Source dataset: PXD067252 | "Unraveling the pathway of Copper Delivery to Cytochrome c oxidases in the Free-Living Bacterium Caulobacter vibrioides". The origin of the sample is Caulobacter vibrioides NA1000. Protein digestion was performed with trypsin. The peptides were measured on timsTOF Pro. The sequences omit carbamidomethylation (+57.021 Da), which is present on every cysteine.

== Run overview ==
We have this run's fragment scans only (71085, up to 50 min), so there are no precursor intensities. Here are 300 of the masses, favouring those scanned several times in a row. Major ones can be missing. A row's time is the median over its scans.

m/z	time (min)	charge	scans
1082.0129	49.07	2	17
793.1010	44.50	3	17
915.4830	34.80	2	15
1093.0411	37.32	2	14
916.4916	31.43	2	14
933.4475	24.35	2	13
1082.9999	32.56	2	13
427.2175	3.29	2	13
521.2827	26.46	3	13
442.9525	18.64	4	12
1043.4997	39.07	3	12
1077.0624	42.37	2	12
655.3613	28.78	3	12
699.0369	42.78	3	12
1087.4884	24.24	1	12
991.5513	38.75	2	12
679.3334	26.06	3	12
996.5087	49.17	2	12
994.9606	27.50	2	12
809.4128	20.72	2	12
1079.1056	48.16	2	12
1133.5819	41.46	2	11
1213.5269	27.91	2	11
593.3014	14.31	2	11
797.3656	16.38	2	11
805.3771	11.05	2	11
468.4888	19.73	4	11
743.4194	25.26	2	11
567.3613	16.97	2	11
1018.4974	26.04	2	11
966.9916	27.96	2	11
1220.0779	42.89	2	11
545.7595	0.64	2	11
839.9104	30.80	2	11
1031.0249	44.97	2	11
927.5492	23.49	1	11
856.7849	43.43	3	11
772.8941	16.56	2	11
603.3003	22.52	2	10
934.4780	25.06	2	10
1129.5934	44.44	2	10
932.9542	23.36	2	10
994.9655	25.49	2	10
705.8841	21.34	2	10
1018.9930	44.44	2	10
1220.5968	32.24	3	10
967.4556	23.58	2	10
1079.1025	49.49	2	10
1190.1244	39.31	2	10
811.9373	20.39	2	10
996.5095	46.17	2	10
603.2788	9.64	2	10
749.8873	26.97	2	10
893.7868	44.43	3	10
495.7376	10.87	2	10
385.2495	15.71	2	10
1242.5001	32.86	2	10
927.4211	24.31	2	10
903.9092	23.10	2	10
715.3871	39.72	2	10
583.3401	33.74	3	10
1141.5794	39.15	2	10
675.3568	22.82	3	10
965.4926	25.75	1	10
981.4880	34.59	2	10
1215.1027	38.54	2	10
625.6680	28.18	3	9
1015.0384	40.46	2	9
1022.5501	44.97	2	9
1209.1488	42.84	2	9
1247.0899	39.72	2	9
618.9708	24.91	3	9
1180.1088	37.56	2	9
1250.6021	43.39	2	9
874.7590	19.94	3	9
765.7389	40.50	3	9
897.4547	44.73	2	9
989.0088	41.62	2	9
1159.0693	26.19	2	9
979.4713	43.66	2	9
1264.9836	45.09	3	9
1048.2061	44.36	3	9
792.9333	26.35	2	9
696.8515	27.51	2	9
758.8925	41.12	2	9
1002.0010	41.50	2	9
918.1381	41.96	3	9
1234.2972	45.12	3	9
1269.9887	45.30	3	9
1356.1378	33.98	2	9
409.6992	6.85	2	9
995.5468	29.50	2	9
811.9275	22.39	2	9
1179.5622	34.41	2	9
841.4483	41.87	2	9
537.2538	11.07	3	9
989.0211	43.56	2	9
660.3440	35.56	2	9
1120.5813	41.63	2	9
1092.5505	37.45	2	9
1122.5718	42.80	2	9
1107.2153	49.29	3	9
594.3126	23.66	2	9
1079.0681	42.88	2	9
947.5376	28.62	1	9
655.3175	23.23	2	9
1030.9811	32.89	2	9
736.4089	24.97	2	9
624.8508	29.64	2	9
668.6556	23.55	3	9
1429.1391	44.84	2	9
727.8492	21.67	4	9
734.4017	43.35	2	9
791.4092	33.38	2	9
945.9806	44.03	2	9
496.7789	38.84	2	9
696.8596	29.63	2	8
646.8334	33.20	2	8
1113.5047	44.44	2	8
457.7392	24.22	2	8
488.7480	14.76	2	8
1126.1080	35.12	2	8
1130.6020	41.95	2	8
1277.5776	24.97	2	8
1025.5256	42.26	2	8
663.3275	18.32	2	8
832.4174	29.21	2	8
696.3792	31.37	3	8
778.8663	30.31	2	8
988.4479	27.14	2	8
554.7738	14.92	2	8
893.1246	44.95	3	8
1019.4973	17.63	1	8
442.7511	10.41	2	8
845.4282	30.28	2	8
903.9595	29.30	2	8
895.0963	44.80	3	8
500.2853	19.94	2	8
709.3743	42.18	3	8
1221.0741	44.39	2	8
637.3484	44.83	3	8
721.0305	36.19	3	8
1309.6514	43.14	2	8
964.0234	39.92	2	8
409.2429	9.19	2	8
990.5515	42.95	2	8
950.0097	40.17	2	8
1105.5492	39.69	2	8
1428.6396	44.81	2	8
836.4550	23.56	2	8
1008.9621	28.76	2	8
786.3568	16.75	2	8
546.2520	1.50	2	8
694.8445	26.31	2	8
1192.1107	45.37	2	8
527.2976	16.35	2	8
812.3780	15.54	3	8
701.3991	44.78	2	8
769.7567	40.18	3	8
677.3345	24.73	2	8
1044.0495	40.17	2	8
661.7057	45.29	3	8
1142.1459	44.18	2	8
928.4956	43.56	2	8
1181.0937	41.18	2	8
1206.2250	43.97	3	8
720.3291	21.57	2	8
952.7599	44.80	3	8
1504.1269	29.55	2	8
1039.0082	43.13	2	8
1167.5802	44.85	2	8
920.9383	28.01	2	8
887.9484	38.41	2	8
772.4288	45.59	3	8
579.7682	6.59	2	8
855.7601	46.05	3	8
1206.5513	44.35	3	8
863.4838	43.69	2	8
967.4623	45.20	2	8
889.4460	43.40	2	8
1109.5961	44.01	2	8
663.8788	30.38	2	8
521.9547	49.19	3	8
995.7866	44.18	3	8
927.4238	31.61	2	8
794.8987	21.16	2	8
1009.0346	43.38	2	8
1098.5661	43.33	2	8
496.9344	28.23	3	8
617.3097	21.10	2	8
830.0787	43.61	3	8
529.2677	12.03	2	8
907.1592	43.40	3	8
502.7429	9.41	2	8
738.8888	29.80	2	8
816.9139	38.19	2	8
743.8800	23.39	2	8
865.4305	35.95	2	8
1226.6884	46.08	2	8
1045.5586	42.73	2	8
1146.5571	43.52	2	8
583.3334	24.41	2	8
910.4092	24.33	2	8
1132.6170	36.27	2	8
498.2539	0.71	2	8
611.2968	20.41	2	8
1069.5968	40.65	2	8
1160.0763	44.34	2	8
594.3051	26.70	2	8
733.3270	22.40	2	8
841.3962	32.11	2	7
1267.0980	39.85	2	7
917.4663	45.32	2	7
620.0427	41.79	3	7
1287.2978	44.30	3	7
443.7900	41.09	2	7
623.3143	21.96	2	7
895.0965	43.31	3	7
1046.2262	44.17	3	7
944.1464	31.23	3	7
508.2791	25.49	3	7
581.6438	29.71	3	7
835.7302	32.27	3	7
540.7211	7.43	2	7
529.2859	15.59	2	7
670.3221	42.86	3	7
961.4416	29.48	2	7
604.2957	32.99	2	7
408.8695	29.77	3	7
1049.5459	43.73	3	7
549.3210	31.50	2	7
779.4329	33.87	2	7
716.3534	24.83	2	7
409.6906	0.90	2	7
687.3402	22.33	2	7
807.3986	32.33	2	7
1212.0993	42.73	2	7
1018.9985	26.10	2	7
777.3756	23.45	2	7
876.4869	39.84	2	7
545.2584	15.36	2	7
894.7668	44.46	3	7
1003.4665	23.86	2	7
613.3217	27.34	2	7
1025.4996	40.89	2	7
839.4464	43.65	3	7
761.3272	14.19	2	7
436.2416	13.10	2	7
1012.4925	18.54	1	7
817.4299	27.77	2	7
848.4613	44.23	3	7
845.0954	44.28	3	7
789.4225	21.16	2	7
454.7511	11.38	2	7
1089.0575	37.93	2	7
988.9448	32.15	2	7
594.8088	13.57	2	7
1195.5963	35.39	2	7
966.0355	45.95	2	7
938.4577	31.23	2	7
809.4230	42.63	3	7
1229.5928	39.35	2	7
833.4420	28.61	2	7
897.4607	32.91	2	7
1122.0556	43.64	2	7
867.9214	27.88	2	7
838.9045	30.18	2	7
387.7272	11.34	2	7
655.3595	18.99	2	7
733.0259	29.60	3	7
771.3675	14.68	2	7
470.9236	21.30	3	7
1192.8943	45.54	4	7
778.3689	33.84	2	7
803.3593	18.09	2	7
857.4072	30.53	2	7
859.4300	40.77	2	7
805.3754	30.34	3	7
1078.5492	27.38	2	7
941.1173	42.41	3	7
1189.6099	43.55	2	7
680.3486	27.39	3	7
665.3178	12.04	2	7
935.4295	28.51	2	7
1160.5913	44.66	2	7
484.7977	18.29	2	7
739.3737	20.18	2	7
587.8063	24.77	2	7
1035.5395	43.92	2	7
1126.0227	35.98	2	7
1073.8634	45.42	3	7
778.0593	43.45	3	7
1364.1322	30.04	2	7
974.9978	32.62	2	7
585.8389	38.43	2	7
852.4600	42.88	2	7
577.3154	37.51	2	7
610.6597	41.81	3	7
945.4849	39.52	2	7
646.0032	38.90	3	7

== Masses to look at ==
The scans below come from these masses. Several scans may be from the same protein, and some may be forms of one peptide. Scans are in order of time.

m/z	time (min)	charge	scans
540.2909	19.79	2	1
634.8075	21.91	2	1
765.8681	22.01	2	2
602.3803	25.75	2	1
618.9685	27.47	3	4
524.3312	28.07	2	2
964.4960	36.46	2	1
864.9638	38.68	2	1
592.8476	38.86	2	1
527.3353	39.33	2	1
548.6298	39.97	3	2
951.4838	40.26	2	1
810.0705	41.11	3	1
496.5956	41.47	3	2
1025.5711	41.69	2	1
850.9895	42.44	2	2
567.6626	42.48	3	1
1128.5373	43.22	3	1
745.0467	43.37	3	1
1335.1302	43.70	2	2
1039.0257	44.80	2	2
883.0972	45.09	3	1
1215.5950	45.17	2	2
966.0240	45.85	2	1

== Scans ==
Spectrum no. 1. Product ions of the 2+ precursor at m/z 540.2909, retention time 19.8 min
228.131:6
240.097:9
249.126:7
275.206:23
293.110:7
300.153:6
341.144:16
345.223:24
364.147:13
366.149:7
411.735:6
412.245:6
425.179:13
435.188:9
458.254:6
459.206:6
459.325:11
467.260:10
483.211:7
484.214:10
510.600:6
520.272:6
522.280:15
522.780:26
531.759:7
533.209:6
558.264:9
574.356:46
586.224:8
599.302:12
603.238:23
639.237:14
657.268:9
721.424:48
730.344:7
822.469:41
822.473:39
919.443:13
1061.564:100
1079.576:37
Peptide call: EQTFDAIKK - almost certain
From: Aminobenzoyl-glutamate utilization protein B (CCNA_01625, A0A0H3C7W5)
Peak assignments: 721.424 = y6, 574.356 = y5, 822.473 = y7, 1079.576 = precursor, 603.238 = b5-18, 275.206 = y2, 341.144 = b3-18, 364.147 = internal TFD, 459.325 = y4, 467.260 = y8-17^2, 240.097 = b2-18, 435.188 = internal TFDA, 411.735 = y7^2, 300.153 = internal DAI

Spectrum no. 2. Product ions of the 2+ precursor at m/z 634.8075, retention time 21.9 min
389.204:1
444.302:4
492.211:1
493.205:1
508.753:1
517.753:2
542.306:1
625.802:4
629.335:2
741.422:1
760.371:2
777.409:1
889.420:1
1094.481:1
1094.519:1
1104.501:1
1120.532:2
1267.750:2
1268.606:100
Peptide call: unknown

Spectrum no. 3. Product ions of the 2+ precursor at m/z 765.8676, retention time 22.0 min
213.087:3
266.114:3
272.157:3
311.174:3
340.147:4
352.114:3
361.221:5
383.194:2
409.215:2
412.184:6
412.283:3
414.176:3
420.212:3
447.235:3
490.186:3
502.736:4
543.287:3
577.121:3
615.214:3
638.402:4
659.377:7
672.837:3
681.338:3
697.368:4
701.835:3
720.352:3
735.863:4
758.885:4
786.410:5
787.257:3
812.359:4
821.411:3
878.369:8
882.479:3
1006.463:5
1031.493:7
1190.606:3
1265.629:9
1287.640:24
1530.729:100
Peptide call: AGDPAIKDIDDDSAK - almost certain
From: Beta-lactamase family protein (CCNA_01639, A0A0H3C9X4)
Peak assignments: 1530.729 = precursor, 1287.640 = y12, 878.369 = y8, 412.184 = b5, 1006.463 = y9, 1190.606 = y11, 420.212 = y4, 701.835 = y13^2

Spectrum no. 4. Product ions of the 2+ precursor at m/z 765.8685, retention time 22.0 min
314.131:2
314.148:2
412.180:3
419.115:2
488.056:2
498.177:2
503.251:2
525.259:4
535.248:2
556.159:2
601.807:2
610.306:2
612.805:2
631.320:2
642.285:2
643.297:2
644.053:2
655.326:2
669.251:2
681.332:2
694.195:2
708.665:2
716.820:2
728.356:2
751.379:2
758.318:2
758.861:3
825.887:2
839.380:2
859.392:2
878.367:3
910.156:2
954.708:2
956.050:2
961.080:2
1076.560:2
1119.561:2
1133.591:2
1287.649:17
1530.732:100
Same precursor as scan 3 and at about the same time. Shared peaks include that scan's b5, y8 and y12.
Peptide call: AGDPAIKDIDDDSAK - highly likely
From: Beta-lactamase family protein (CCNA_01639, A0A0H3C9X4)
Peak assignments: 1287.649 = y12, 525.259 = b6, 412.180 = b5, 878.367 = y8, 1119.561 = y10

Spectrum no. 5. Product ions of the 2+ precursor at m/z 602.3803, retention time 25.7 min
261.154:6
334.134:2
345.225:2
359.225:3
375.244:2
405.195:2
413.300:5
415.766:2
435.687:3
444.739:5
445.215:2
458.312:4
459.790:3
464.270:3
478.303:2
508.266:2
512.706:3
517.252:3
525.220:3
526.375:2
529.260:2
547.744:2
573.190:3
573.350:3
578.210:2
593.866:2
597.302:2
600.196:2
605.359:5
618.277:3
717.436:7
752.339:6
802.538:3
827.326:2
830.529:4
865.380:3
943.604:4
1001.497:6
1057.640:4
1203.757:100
Peptide call: RKGVIYIINK - highly likely
From: Large ribosomal subunit protein bL36 (rpmJ, B8H4S1)
Peak assignments: 1203.757 = precursor, 717.436 = b6, 261.154 = y2, 943.604 = b8, 1057.640 = b9, 830.529 = b7, 359.225 = b6^2, 593.866 = precursor-17^2, 415.766 = b7^2

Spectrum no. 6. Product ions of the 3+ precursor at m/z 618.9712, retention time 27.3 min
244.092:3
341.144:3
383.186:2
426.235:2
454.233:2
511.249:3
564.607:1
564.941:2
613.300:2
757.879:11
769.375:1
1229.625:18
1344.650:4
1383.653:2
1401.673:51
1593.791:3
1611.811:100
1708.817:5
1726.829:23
Peptide call: GADPIGN[+0.9840]GQLNREELDR - highly likely
From: Conserved hypothetical cytosolic protein (CCNA_03401, A0A0H3CET9)
Peak assignments: 1611.811 = y14, 1401.673 = y12, 1726.829 = y15, 1229.625 = y10, 757.879 = y13^2, 1708.817 = y15-18, 1344.650 = y11, 341.144 = b4, 1593.791 = y14-18, 511.249 = b6, 244.092 = b3, 613.300 = precursor-17^3, 426.235 = a5, 454.233 = b5, 1383.653 = y12-18

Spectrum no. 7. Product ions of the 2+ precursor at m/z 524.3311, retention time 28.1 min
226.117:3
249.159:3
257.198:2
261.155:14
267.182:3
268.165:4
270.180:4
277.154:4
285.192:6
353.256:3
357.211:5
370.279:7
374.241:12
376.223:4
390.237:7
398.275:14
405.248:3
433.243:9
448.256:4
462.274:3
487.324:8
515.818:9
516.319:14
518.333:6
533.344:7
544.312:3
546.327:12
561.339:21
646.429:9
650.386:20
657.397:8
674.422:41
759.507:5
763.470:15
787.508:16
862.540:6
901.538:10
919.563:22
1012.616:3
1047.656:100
Compared with scan 5, the neutral mass is about 156.10 Da lighter. The peaks in common include scan 5's y2. Shifted by that mass: scan 5's b6 to 561.339 (b5 here), b7 to 674.422 (b6 here), b8 to 787.508 (b7 here).
Peptide call: KGVIYIINK - almost certain
From: Large ribosomal subunit protein bL36 (rpmJ, B8H4S1)
Peak assignments: 1047.656 = precursor, 674.422 = b6, 919.563 = y8, 561.339 = b5, 650.386 = y5, 787.508 = b7, 763.470 = y6, 261.155 = y2, 398.275 = b4, 374.241 = y3, 646.429 = a6, 515.818 = precursor-17^2, 433.243 = internal GVIY, 487.324 = y4, 657.397 = b6-17, 533.344 = a5, 390.237 = internal IYI, 370.279 = a4, 285.192 = b3, 862.540 = y7, 759.507 = a7, 357.211 = y3-17, 268.165 = b3-17, 277.154 = internal IY, 270.180 = internal GVI, 376.223 = internal VIY, 249.159 = internal IY-28, 544.312 = b5-17, 267.182 = b3-18, 257.198 = a3

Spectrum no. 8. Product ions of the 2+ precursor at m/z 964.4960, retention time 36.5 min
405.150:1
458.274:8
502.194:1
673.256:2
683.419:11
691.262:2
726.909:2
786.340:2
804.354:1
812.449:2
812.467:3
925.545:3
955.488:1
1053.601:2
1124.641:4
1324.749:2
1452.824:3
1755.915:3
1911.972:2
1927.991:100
Peptide call: no peptide assigned

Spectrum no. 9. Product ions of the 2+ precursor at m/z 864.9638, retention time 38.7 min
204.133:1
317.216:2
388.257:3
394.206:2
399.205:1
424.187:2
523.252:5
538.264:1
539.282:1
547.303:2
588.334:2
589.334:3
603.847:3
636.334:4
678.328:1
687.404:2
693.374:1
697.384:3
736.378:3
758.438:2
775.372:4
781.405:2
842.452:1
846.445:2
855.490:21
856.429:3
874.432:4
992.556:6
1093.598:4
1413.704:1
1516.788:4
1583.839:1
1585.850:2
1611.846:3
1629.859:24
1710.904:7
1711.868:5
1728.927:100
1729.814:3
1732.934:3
Peptide call: unknown

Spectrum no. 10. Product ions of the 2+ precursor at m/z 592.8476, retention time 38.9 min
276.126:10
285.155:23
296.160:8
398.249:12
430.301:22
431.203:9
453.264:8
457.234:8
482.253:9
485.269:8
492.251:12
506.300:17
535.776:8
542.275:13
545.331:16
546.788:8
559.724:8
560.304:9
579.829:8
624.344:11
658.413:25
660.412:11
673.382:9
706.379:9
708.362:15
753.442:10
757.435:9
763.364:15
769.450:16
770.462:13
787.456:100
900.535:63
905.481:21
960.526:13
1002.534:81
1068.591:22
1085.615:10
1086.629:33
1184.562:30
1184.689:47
Peptide call: VGQLELDALVK - almost certain
From: Conserved hypothetical cytosolic protein (CCNA_03401, A0A0H3CET9)
Peak assignments: 787.456 = y7, 900.535 = y8, 1184.689 = precursor, 658.413 = y6, 285.155 = b3, 430.301 = y4, 1068.591 = y10-17, 769.450 = y7-18, 545.331 = y5, 1085.615 = y10

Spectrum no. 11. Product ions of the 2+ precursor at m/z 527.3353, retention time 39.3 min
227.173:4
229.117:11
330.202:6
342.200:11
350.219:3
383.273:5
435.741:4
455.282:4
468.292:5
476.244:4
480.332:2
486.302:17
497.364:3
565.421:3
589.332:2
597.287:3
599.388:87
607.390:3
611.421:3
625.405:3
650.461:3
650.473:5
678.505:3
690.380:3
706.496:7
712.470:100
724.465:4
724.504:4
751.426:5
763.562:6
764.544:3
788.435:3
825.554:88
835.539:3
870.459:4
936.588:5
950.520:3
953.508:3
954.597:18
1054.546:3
Peptide call: VEIILRPLT - almost certain
From: Outer membrane protein (CCNA_00201, A0A0H3C5D4)
Peak assignments: 712.470 = y6, 825.554 = y7, 599.388 = y5, 954.597 = y8, 486.302 = y4, 342.200 = b3, 229.117 = b2, 330.202 = y3, 468.292 = y4-18, 383.273 = internal ILR, 936.588 = y8-18, 227.173 = internal II, 724.465 = b6, 455.282 = b4

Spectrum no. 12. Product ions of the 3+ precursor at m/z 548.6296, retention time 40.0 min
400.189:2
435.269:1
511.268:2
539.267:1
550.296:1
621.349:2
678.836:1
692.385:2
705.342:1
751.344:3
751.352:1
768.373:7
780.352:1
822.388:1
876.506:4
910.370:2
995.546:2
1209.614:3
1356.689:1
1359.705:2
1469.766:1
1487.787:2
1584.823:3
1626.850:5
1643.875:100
Peptide call: RQDRPDAIAWFLR - almost certain
From: Conserved hypothetical cytosolic protein (CCNA_03401, A0A0H3CET9)
Peak assignments: 1643.875 = precursor, 768.373 = b6, 876.506 = y7, 1209.614 = b10, 692.385 = y5, 1359.705 = y11, 1487.787 = y12, 621.349 = y4, 400.189 = b3, 539.267 = b4-17, 1469.766 = b12, 822.388 = b7-17, 678.836 = b11^2, 1356.689 = b11, 751.352 = b6-17, 435.269 = y3

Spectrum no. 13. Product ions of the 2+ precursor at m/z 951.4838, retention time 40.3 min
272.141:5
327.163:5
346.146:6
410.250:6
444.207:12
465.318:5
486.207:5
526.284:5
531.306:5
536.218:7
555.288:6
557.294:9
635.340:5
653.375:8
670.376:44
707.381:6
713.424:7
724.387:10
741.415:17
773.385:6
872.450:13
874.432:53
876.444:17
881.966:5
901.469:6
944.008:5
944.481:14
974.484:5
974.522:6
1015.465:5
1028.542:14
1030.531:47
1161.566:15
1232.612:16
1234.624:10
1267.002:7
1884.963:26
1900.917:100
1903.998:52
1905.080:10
Peptide call: ILTENVAMGVPMDAALEK - highly likely
From: TadB-related pilus assembly protein CpaG (cpaG, A0A0H3CC65)
Peak assignments: 874.432 = y8, 1030.531 = y10, 670.376 = b6, 741.415 = b7, 1232.612 = y12, 1161.566 = y11, 1028.542 = b10, 872.450 = b8, 444.207 = internal TENV, 724.387 = b7-17, 531.306 = y5

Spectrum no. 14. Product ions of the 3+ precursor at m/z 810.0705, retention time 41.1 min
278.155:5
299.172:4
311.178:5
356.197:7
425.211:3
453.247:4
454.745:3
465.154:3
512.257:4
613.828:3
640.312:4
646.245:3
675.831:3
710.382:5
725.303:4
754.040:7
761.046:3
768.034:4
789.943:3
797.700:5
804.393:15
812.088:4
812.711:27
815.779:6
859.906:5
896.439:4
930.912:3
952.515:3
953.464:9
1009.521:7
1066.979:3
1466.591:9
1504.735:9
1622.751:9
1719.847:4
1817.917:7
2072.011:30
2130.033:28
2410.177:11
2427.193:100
Peptide call: LGQGPASVGELAAPHDMALTSFMK - highly likely
From: ArsR-family transcriptional regulator (CCNA_00156, A0A0H3C4L0)
Peak assignments: 2130.033 = y21, 804.393 = precursor-17^3, 1817.917 = y17, 1009.521 = b11, 356.197 = b4, 859.906 = y16^2, 710.382 = b8, 278.155 = y2, 453.247 = b5, 299.172 = b3, 512.257 = y4, 896.439 = b10

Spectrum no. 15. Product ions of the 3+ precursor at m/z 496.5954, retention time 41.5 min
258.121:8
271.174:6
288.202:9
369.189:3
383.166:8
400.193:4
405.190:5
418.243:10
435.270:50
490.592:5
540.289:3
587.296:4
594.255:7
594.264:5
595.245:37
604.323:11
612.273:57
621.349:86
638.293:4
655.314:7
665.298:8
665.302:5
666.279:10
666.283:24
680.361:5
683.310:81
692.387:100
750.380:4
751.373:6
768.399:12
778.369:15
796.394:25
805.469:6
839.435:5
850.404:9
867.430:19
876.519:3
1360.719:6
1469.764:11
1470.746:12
Against scan 12, this peptide measures about 156.10 Da lighter. Shared peaks include that scan's y3, y4 and y5. Moved by the same mass: scan 12's b6 to 612.273 (b5 here).
Peptide call: QDRPDAIAWFLR - almost certain
From: Conserved hypothetical cytosolic protein (CCNA_03401, A0A0H3CET9)
Peak assignments: 692.387 = y5, 621.349 = y4, 683.310 = b6, 612.273 = b5, 435.270 = y3, 595.245 = b5-17, 796.394 = b7, 666.283 = b6-17, 867.430 = b8, 768.399 = a7, 604.323 = y4-17, 418.243 = y3-17, 850.404 = b8-17, 288.202 = y2, 383.166 = b3-17, 258.121 = internal AW, 655.314 = a6, 271.174 = y2-17, 805.469 = y6, 665.302 = b6-18, 405.190 = internal AWF, 490.592 = precursor-18^3, 594.264 = b5-18, 839.435 = a8, 680.361 = y11^2, 400.193 = b3, 369.189 = internal DRP

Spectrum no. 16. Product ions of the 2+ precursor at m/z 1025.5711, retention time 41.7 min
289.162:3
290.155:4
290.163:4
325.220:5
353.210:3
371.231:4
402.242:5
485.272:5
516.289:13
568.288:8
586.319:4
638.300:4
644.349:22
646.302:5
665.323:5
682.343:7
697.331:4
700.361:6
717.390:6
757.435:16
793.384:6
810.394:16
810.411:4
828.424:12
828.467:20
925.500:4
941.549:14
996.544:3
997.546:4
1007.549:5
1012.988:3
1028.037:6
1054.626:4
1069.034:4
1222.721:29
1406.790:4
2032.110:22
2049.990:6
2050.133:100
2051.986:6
Peptide call: ALSVNTNQPALIALQNLNR - almost certain
From: Flagellin (fljJ, A0A0H3C8A4)
Peak assignments: 2050.133 = precursor, 1222.721 = y11, 644.349 = y5, 828.467 = y7, 757.435 = y6, 941.549 = y8, 516.289 = y4, 828.424 = b8, 682.343 = b7-18, 700.361 = b7, 485.272 = b5, 402.242 = y3, 586.319 = b6, 371.231 = b4, 1406.790 = b14, 810.411 = b8-18, 1054.626 = y9, 289.162 = y2

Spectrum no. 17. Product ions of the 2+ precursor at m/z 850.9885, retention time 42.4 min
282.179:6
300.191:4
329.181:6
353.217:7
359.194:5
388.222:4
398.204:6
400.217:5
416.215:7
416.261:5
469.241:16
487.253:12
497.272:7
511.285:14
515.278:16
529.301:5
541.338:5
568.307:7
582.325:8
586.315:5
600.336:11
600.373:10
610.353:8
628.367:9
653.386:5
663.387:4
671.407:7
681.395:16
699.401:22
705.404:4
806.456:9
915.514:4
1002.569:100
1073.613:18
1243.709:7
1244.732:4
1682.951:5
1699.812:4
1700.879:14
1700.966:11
Peptide call: LVSASGLAPVTFAAAVAR - highly likely
From: ThiJ/PfpI family (CCNA_02264, A0A0H3C9E3)
Peak assignments: 1002.569 = y10, 699.401 = b8, 1073.613 = y11, 681.395 = b8-18, 515.278 = b6, 1700.966 = precursor, 600.373 = a7, 628.367 = b7, 806.456 = y8, 610.353 = b7-18, 497.272 = b6-18, 671.407 = a8, 353.217 = b4-18, 1243.709 = y13, 329.181 = internal ASGL, 282.179 = b3-18, 416.261 = y4, 705.404 = y7, 300.191 = b3

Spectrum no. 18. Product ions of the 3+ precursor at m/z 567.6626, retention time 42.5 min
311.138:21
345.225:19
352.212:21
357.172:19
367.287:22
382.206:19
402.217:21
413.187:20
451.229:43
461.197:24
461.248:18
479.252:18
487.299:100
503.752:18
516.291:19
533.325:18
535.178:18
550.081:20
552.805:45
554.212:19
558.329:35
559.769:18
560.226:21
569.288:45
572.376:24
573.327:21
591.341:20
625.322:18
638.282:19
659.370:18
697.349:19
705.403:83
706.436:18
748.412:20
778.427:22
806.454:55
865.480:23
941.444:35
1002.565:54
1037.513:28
Same neutral mass as scan 17, in a different charge state and at about the same time. Recurring here: scan 17's y7, y8 and y10.
Peptide call: LVSASGLAPVTFAAAVAR - highly likely
From: ThiJ/PfpI family (CCNA_02264, A0A0H3C9E3)
Peak assignments: 487.299 = y5, 705.403 = y7, 806.454 = y8, 1002.565 = y10, 558.329 = y6, 345.225 = y3

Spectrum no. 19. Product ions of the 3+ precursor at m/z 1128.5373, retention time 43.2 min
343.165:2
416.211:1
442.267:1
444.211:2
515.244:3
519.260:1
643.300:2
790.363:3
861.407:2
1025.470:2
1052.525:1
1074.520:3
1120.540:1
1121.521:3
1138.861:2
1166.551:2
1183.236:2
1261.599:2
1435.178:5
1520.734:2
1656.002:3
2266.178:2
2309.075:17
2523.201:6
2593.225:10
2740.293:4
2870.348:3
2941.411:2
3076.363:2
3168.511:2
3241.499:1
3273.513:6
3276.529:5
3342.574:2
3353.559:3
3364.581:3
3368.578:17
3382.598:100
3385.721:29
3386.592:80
Peptide call: no peptide assigned
A peptide near this m/z would explain some peaks: DVGATAQFAGGVPAMCDGVTQGRPGMELSLFSR/3 at m/z 1128.20, with 444.211 = b5, 515.244 = b6, 643.300 = b7, 861.407 = b9, 1074.520 = b12, 2309.075 = y21, 2593.225 = y25, 2740.293 = y26, 3168.511 = y31

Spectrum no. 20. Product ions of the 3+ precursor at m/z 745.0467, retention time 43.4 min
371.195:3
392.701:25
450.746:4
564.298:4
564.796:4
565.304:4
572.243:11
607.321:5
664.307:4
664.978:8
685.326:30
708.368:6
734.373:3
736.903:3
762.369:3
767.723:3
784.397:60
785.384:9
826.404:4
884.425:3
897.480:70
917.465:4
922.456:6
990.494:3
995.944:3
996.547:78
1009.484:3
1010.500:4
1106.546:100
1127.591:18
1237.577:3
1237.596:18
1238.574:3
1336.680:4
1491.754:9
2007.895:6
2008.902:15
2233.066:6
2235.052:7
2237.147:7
Peptide call: RDGDQIVLVMPSDVTFAVDR - almost certain
From: Outer membrane protein (CCNA_00201, A0A0H3C5D4) (or a close relative)
Peak assignments: 1106.546 = y10, 996.547 = b9, 897.480 = b8, 784.397 = b7, 685.326 = b6, 392.701 = b7^2, 1237.596 = y11, 1127.591 = b10, 572.243 = b5, 708.368 = y6, 922.456 = y8, 607.321 = y5, 564.796 = b10^2 iso1, 564.298 = b10^2

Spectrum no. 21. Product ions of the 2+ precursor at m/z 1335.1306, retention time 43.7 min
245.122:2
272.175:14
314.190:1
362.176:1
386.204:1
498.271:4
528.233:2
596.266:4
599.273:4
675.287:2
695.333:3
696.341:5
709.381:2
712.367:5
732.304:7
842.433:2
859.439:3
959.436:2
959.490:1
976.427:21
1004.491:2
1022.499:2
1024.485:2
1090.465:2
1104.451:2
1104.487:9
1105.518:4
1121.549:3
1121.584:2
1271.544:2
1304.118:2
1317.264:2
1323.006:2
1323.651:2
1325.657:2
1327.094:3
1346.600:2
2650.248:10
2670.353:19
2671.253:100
Peptide call: no reliable match
A peptide near this m/z would explain some peaks: QGQALDVFYVQDVTGAPFGCENPR/2 at m/z 1334.63, with 498.271 = b5, 675.287 = y5, 712.367 = b7, 732.304 = y6, 976.427 = y8, 1022.499 = b9, 1104.487 = y10

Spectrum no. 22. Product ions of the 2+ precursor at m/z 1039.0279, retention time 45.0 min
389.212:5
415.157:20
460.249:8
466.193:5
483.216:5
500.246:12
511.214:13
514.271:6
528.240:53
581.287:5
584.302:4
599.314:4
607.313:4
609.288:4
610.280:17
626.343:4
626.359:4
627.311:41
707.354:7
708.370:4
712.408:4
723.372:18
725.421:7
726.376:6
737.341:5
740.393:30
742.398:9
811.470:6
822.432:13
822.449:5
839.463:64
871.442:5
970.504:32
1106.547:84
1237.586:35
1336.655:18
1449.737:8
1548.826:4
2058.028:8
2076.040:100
Peptide call: NGDQIVLVMPSDVTFAVDR via the M+1 peak - highly likely
From: Outer membrane protein (CCNA_00201, A0A0H3C5D4)
Peak assignments: 2076.040 = precursor, 1106.547 = y10, 839.463 = b8, 528.240 = b5, 627.311 = b6, 1237.586 = y11, 970.504 = b9, 740.393 = b7, 415.157 = b4, 1336.655 = y12, 723.372 = b7-17, 610.280 = b6-17, 511.214 = b5-17, 822.432 = b8-17, 500.246 = a5, 1449.737 = y13, 460.249 = y4, 811.470 = a8, 822.449 = y15-18^2, 389.212 = y3, 1548.826 = y14, 708.370 = y6, 607.313 = y5, 599.314 = a6

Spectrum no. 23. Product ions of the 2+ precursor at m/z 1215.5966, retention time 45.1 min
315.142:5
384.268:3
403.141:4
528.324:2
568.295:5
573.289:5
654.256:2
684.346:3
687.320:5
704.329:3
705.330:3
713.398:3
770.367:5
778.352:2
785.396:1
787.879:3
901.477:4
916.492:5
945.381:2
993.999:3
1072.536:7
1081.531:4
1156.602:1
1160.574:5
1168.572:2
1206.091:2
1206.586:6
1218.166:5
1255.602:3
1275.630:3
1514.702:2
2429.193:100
Peptide call: none found

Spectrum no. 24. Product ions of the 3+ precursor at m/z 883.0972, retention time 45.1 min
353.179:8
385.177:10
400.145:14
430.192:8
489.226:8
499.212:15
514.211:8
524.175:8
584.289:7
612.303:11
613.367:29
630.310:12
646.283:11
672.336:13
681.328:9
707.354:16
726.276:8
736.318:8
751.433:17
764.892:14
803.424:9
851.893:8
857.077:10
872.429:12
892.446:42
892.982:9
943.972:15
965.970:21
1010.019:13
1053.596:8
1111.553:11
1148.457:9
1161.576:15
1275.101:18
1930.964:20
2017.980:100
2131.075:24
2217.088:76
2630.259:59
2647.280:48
Peptide call: VDNTSLSFEQIADFCGLHPLEVR - highly likely
From: Conserved hypothetical cytosolic protein (CCNA_03401, A0A0H3CET9)
Peak assignments: 2017.980 = y17, 2647.280 = precursor, 892.446 = y15^2, 613.367 = y5, 2131.075 = y18, 965.970 = y16^2, 1930.964 = y16, 707.354 = y12^2, 499.212 = b5-18, 630.310 = b6, 612.303 = b6-18, 430.192 = b4

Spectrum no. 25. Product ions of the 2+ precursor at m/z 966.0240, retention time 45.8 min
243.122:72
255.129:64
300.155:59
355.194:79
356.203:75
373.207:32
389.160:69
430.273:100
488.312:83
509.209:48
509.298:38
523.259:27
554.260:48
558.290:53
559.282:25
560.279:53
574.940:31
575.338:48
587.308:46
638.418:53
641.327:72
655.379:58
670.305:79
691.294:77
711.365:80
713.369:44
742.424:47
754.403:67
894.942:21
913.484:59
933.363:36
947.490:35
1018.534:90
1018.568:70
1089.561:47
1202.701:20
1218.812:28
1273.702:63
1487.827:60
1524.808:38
Peptide call: ATSIADVALAAGESVSDLLK - highly likely
From: Flagellin (fljJ, A0A0H3C8A4)
Peak assignments: 1018.534 = y10, 488.312 = y4, 711.365 = b8-18, 355.194 = b4-18, 1273.702 = y13, 300.155 = internal IAD, 913.484 = b10, 575.338 = y5, 1089.561 = y11, 947.490 = y9, 373.207 = b4, 559.282 = b6

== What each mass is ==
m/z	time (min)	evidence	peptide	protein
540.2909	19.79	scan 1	EQTFDAIKK	Aminobenzoyl-glutamate utilization protein B (A0A0H3C7W5)
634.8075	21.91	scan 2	no label	-
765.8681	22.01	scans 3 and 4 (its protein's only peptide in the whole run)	AGDPAIKDIDDDSAK	Beta-lactamase family protein (A0A0H3C9X4) (rests on one peptide)
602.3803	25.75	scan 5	RKGVIYIINK	rpmJ
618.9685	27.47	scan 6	GADPIGN[+0.9840]GQLNREELDR	Conserved hypothetical cytosolic protein (A0A0H3CET9)
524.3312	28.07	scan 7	KGVIYIINK	rpmJ
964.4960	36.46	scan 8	no label	-
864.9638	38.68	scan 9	no label	-
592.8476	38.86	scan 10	VGQLELDALVK	Conserved hypothetical cytosolic protein (A0A0H3CET9)
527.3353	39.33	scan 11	VEIILRPLT	Outer membrane protein (A0A0H3C5D4)
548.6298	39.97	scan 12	RQDRPDAIAWFLR	Conserved hypothetical cytosolic protein (A0A0H3CET9)
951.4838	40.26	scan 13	ILTENVAMGVPMDAALEK	cpaG
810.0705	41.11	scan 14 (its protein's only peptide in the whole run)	LGQGPASVGELAAPHDMALTSFMK	ArsR-family transcriptional regulator (A0A0H3C4L0) (rests on one peptide)
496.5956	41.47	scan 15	QDRPDAIAWFLR	Conserved hypothetical cytosolic protein (A0A0H3CET9)
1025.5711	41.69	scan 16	ALSVNTNQPALIALQNLNR	fljJ
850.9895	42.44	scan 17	LVSASGLAPVTFAAAVAR	ThiJ/PfpI family (A0A0H3C9E3)
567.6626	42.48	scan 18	LVSASGLAPVTFAAAVAR	ThiJ/PfpI family (A0A0H3C9E3)
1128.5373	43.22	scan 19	no label	-
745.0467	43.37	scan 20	RDGDQIVLVMPSDVTFAVDR	Outer membrane protein (A0A0H3C5D4) (or a close relative)
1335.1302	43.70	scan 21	no label	-
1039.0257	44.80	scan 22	NGDQIVLVMPSDVTFAVDR via the M+1 peak	Outer membrane protein (A0A0H3C5D4)
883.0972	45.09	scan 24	VDNTSLSFEQIADFCGLHPLEVR	Conserved hypothetical cytosolic protein (A0A0H3CET9)
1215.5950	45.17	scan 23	no label	-
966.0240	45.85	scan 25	ATSIADVALAAGESVSDLLK	fljJ

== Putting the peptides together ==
- Scans 5 and 7: 2 peptides of Large ribosomal subunit protein bL36 (rpmJ, B8H4S1). These scans cover residues 22-31 of its 41 residues.
- Scans 6, 10, 12, 15 and 24: 5 peptides of Conserved hypothetical cytosolic protein (CCNA_03401, A0A0H3CET9). These scans cover residues 15-37, 50-66, 101-113 and 159-169 of its 237 residues.
- Scans 11, 20 and 22: 3 peptides of Outer membrane protein (CCNA_00201, A0A0H3C5D4). These scans cover residues 106-125 and 218-226 of its 226 residues. 1 of the peptides could also come from a close relative.
- Scans 16 and 25: 2 peptides of Flagellin (fljJ, A0A0H3C8A4). These scans cover residues 2-20 and 71-90 of its 278 residues.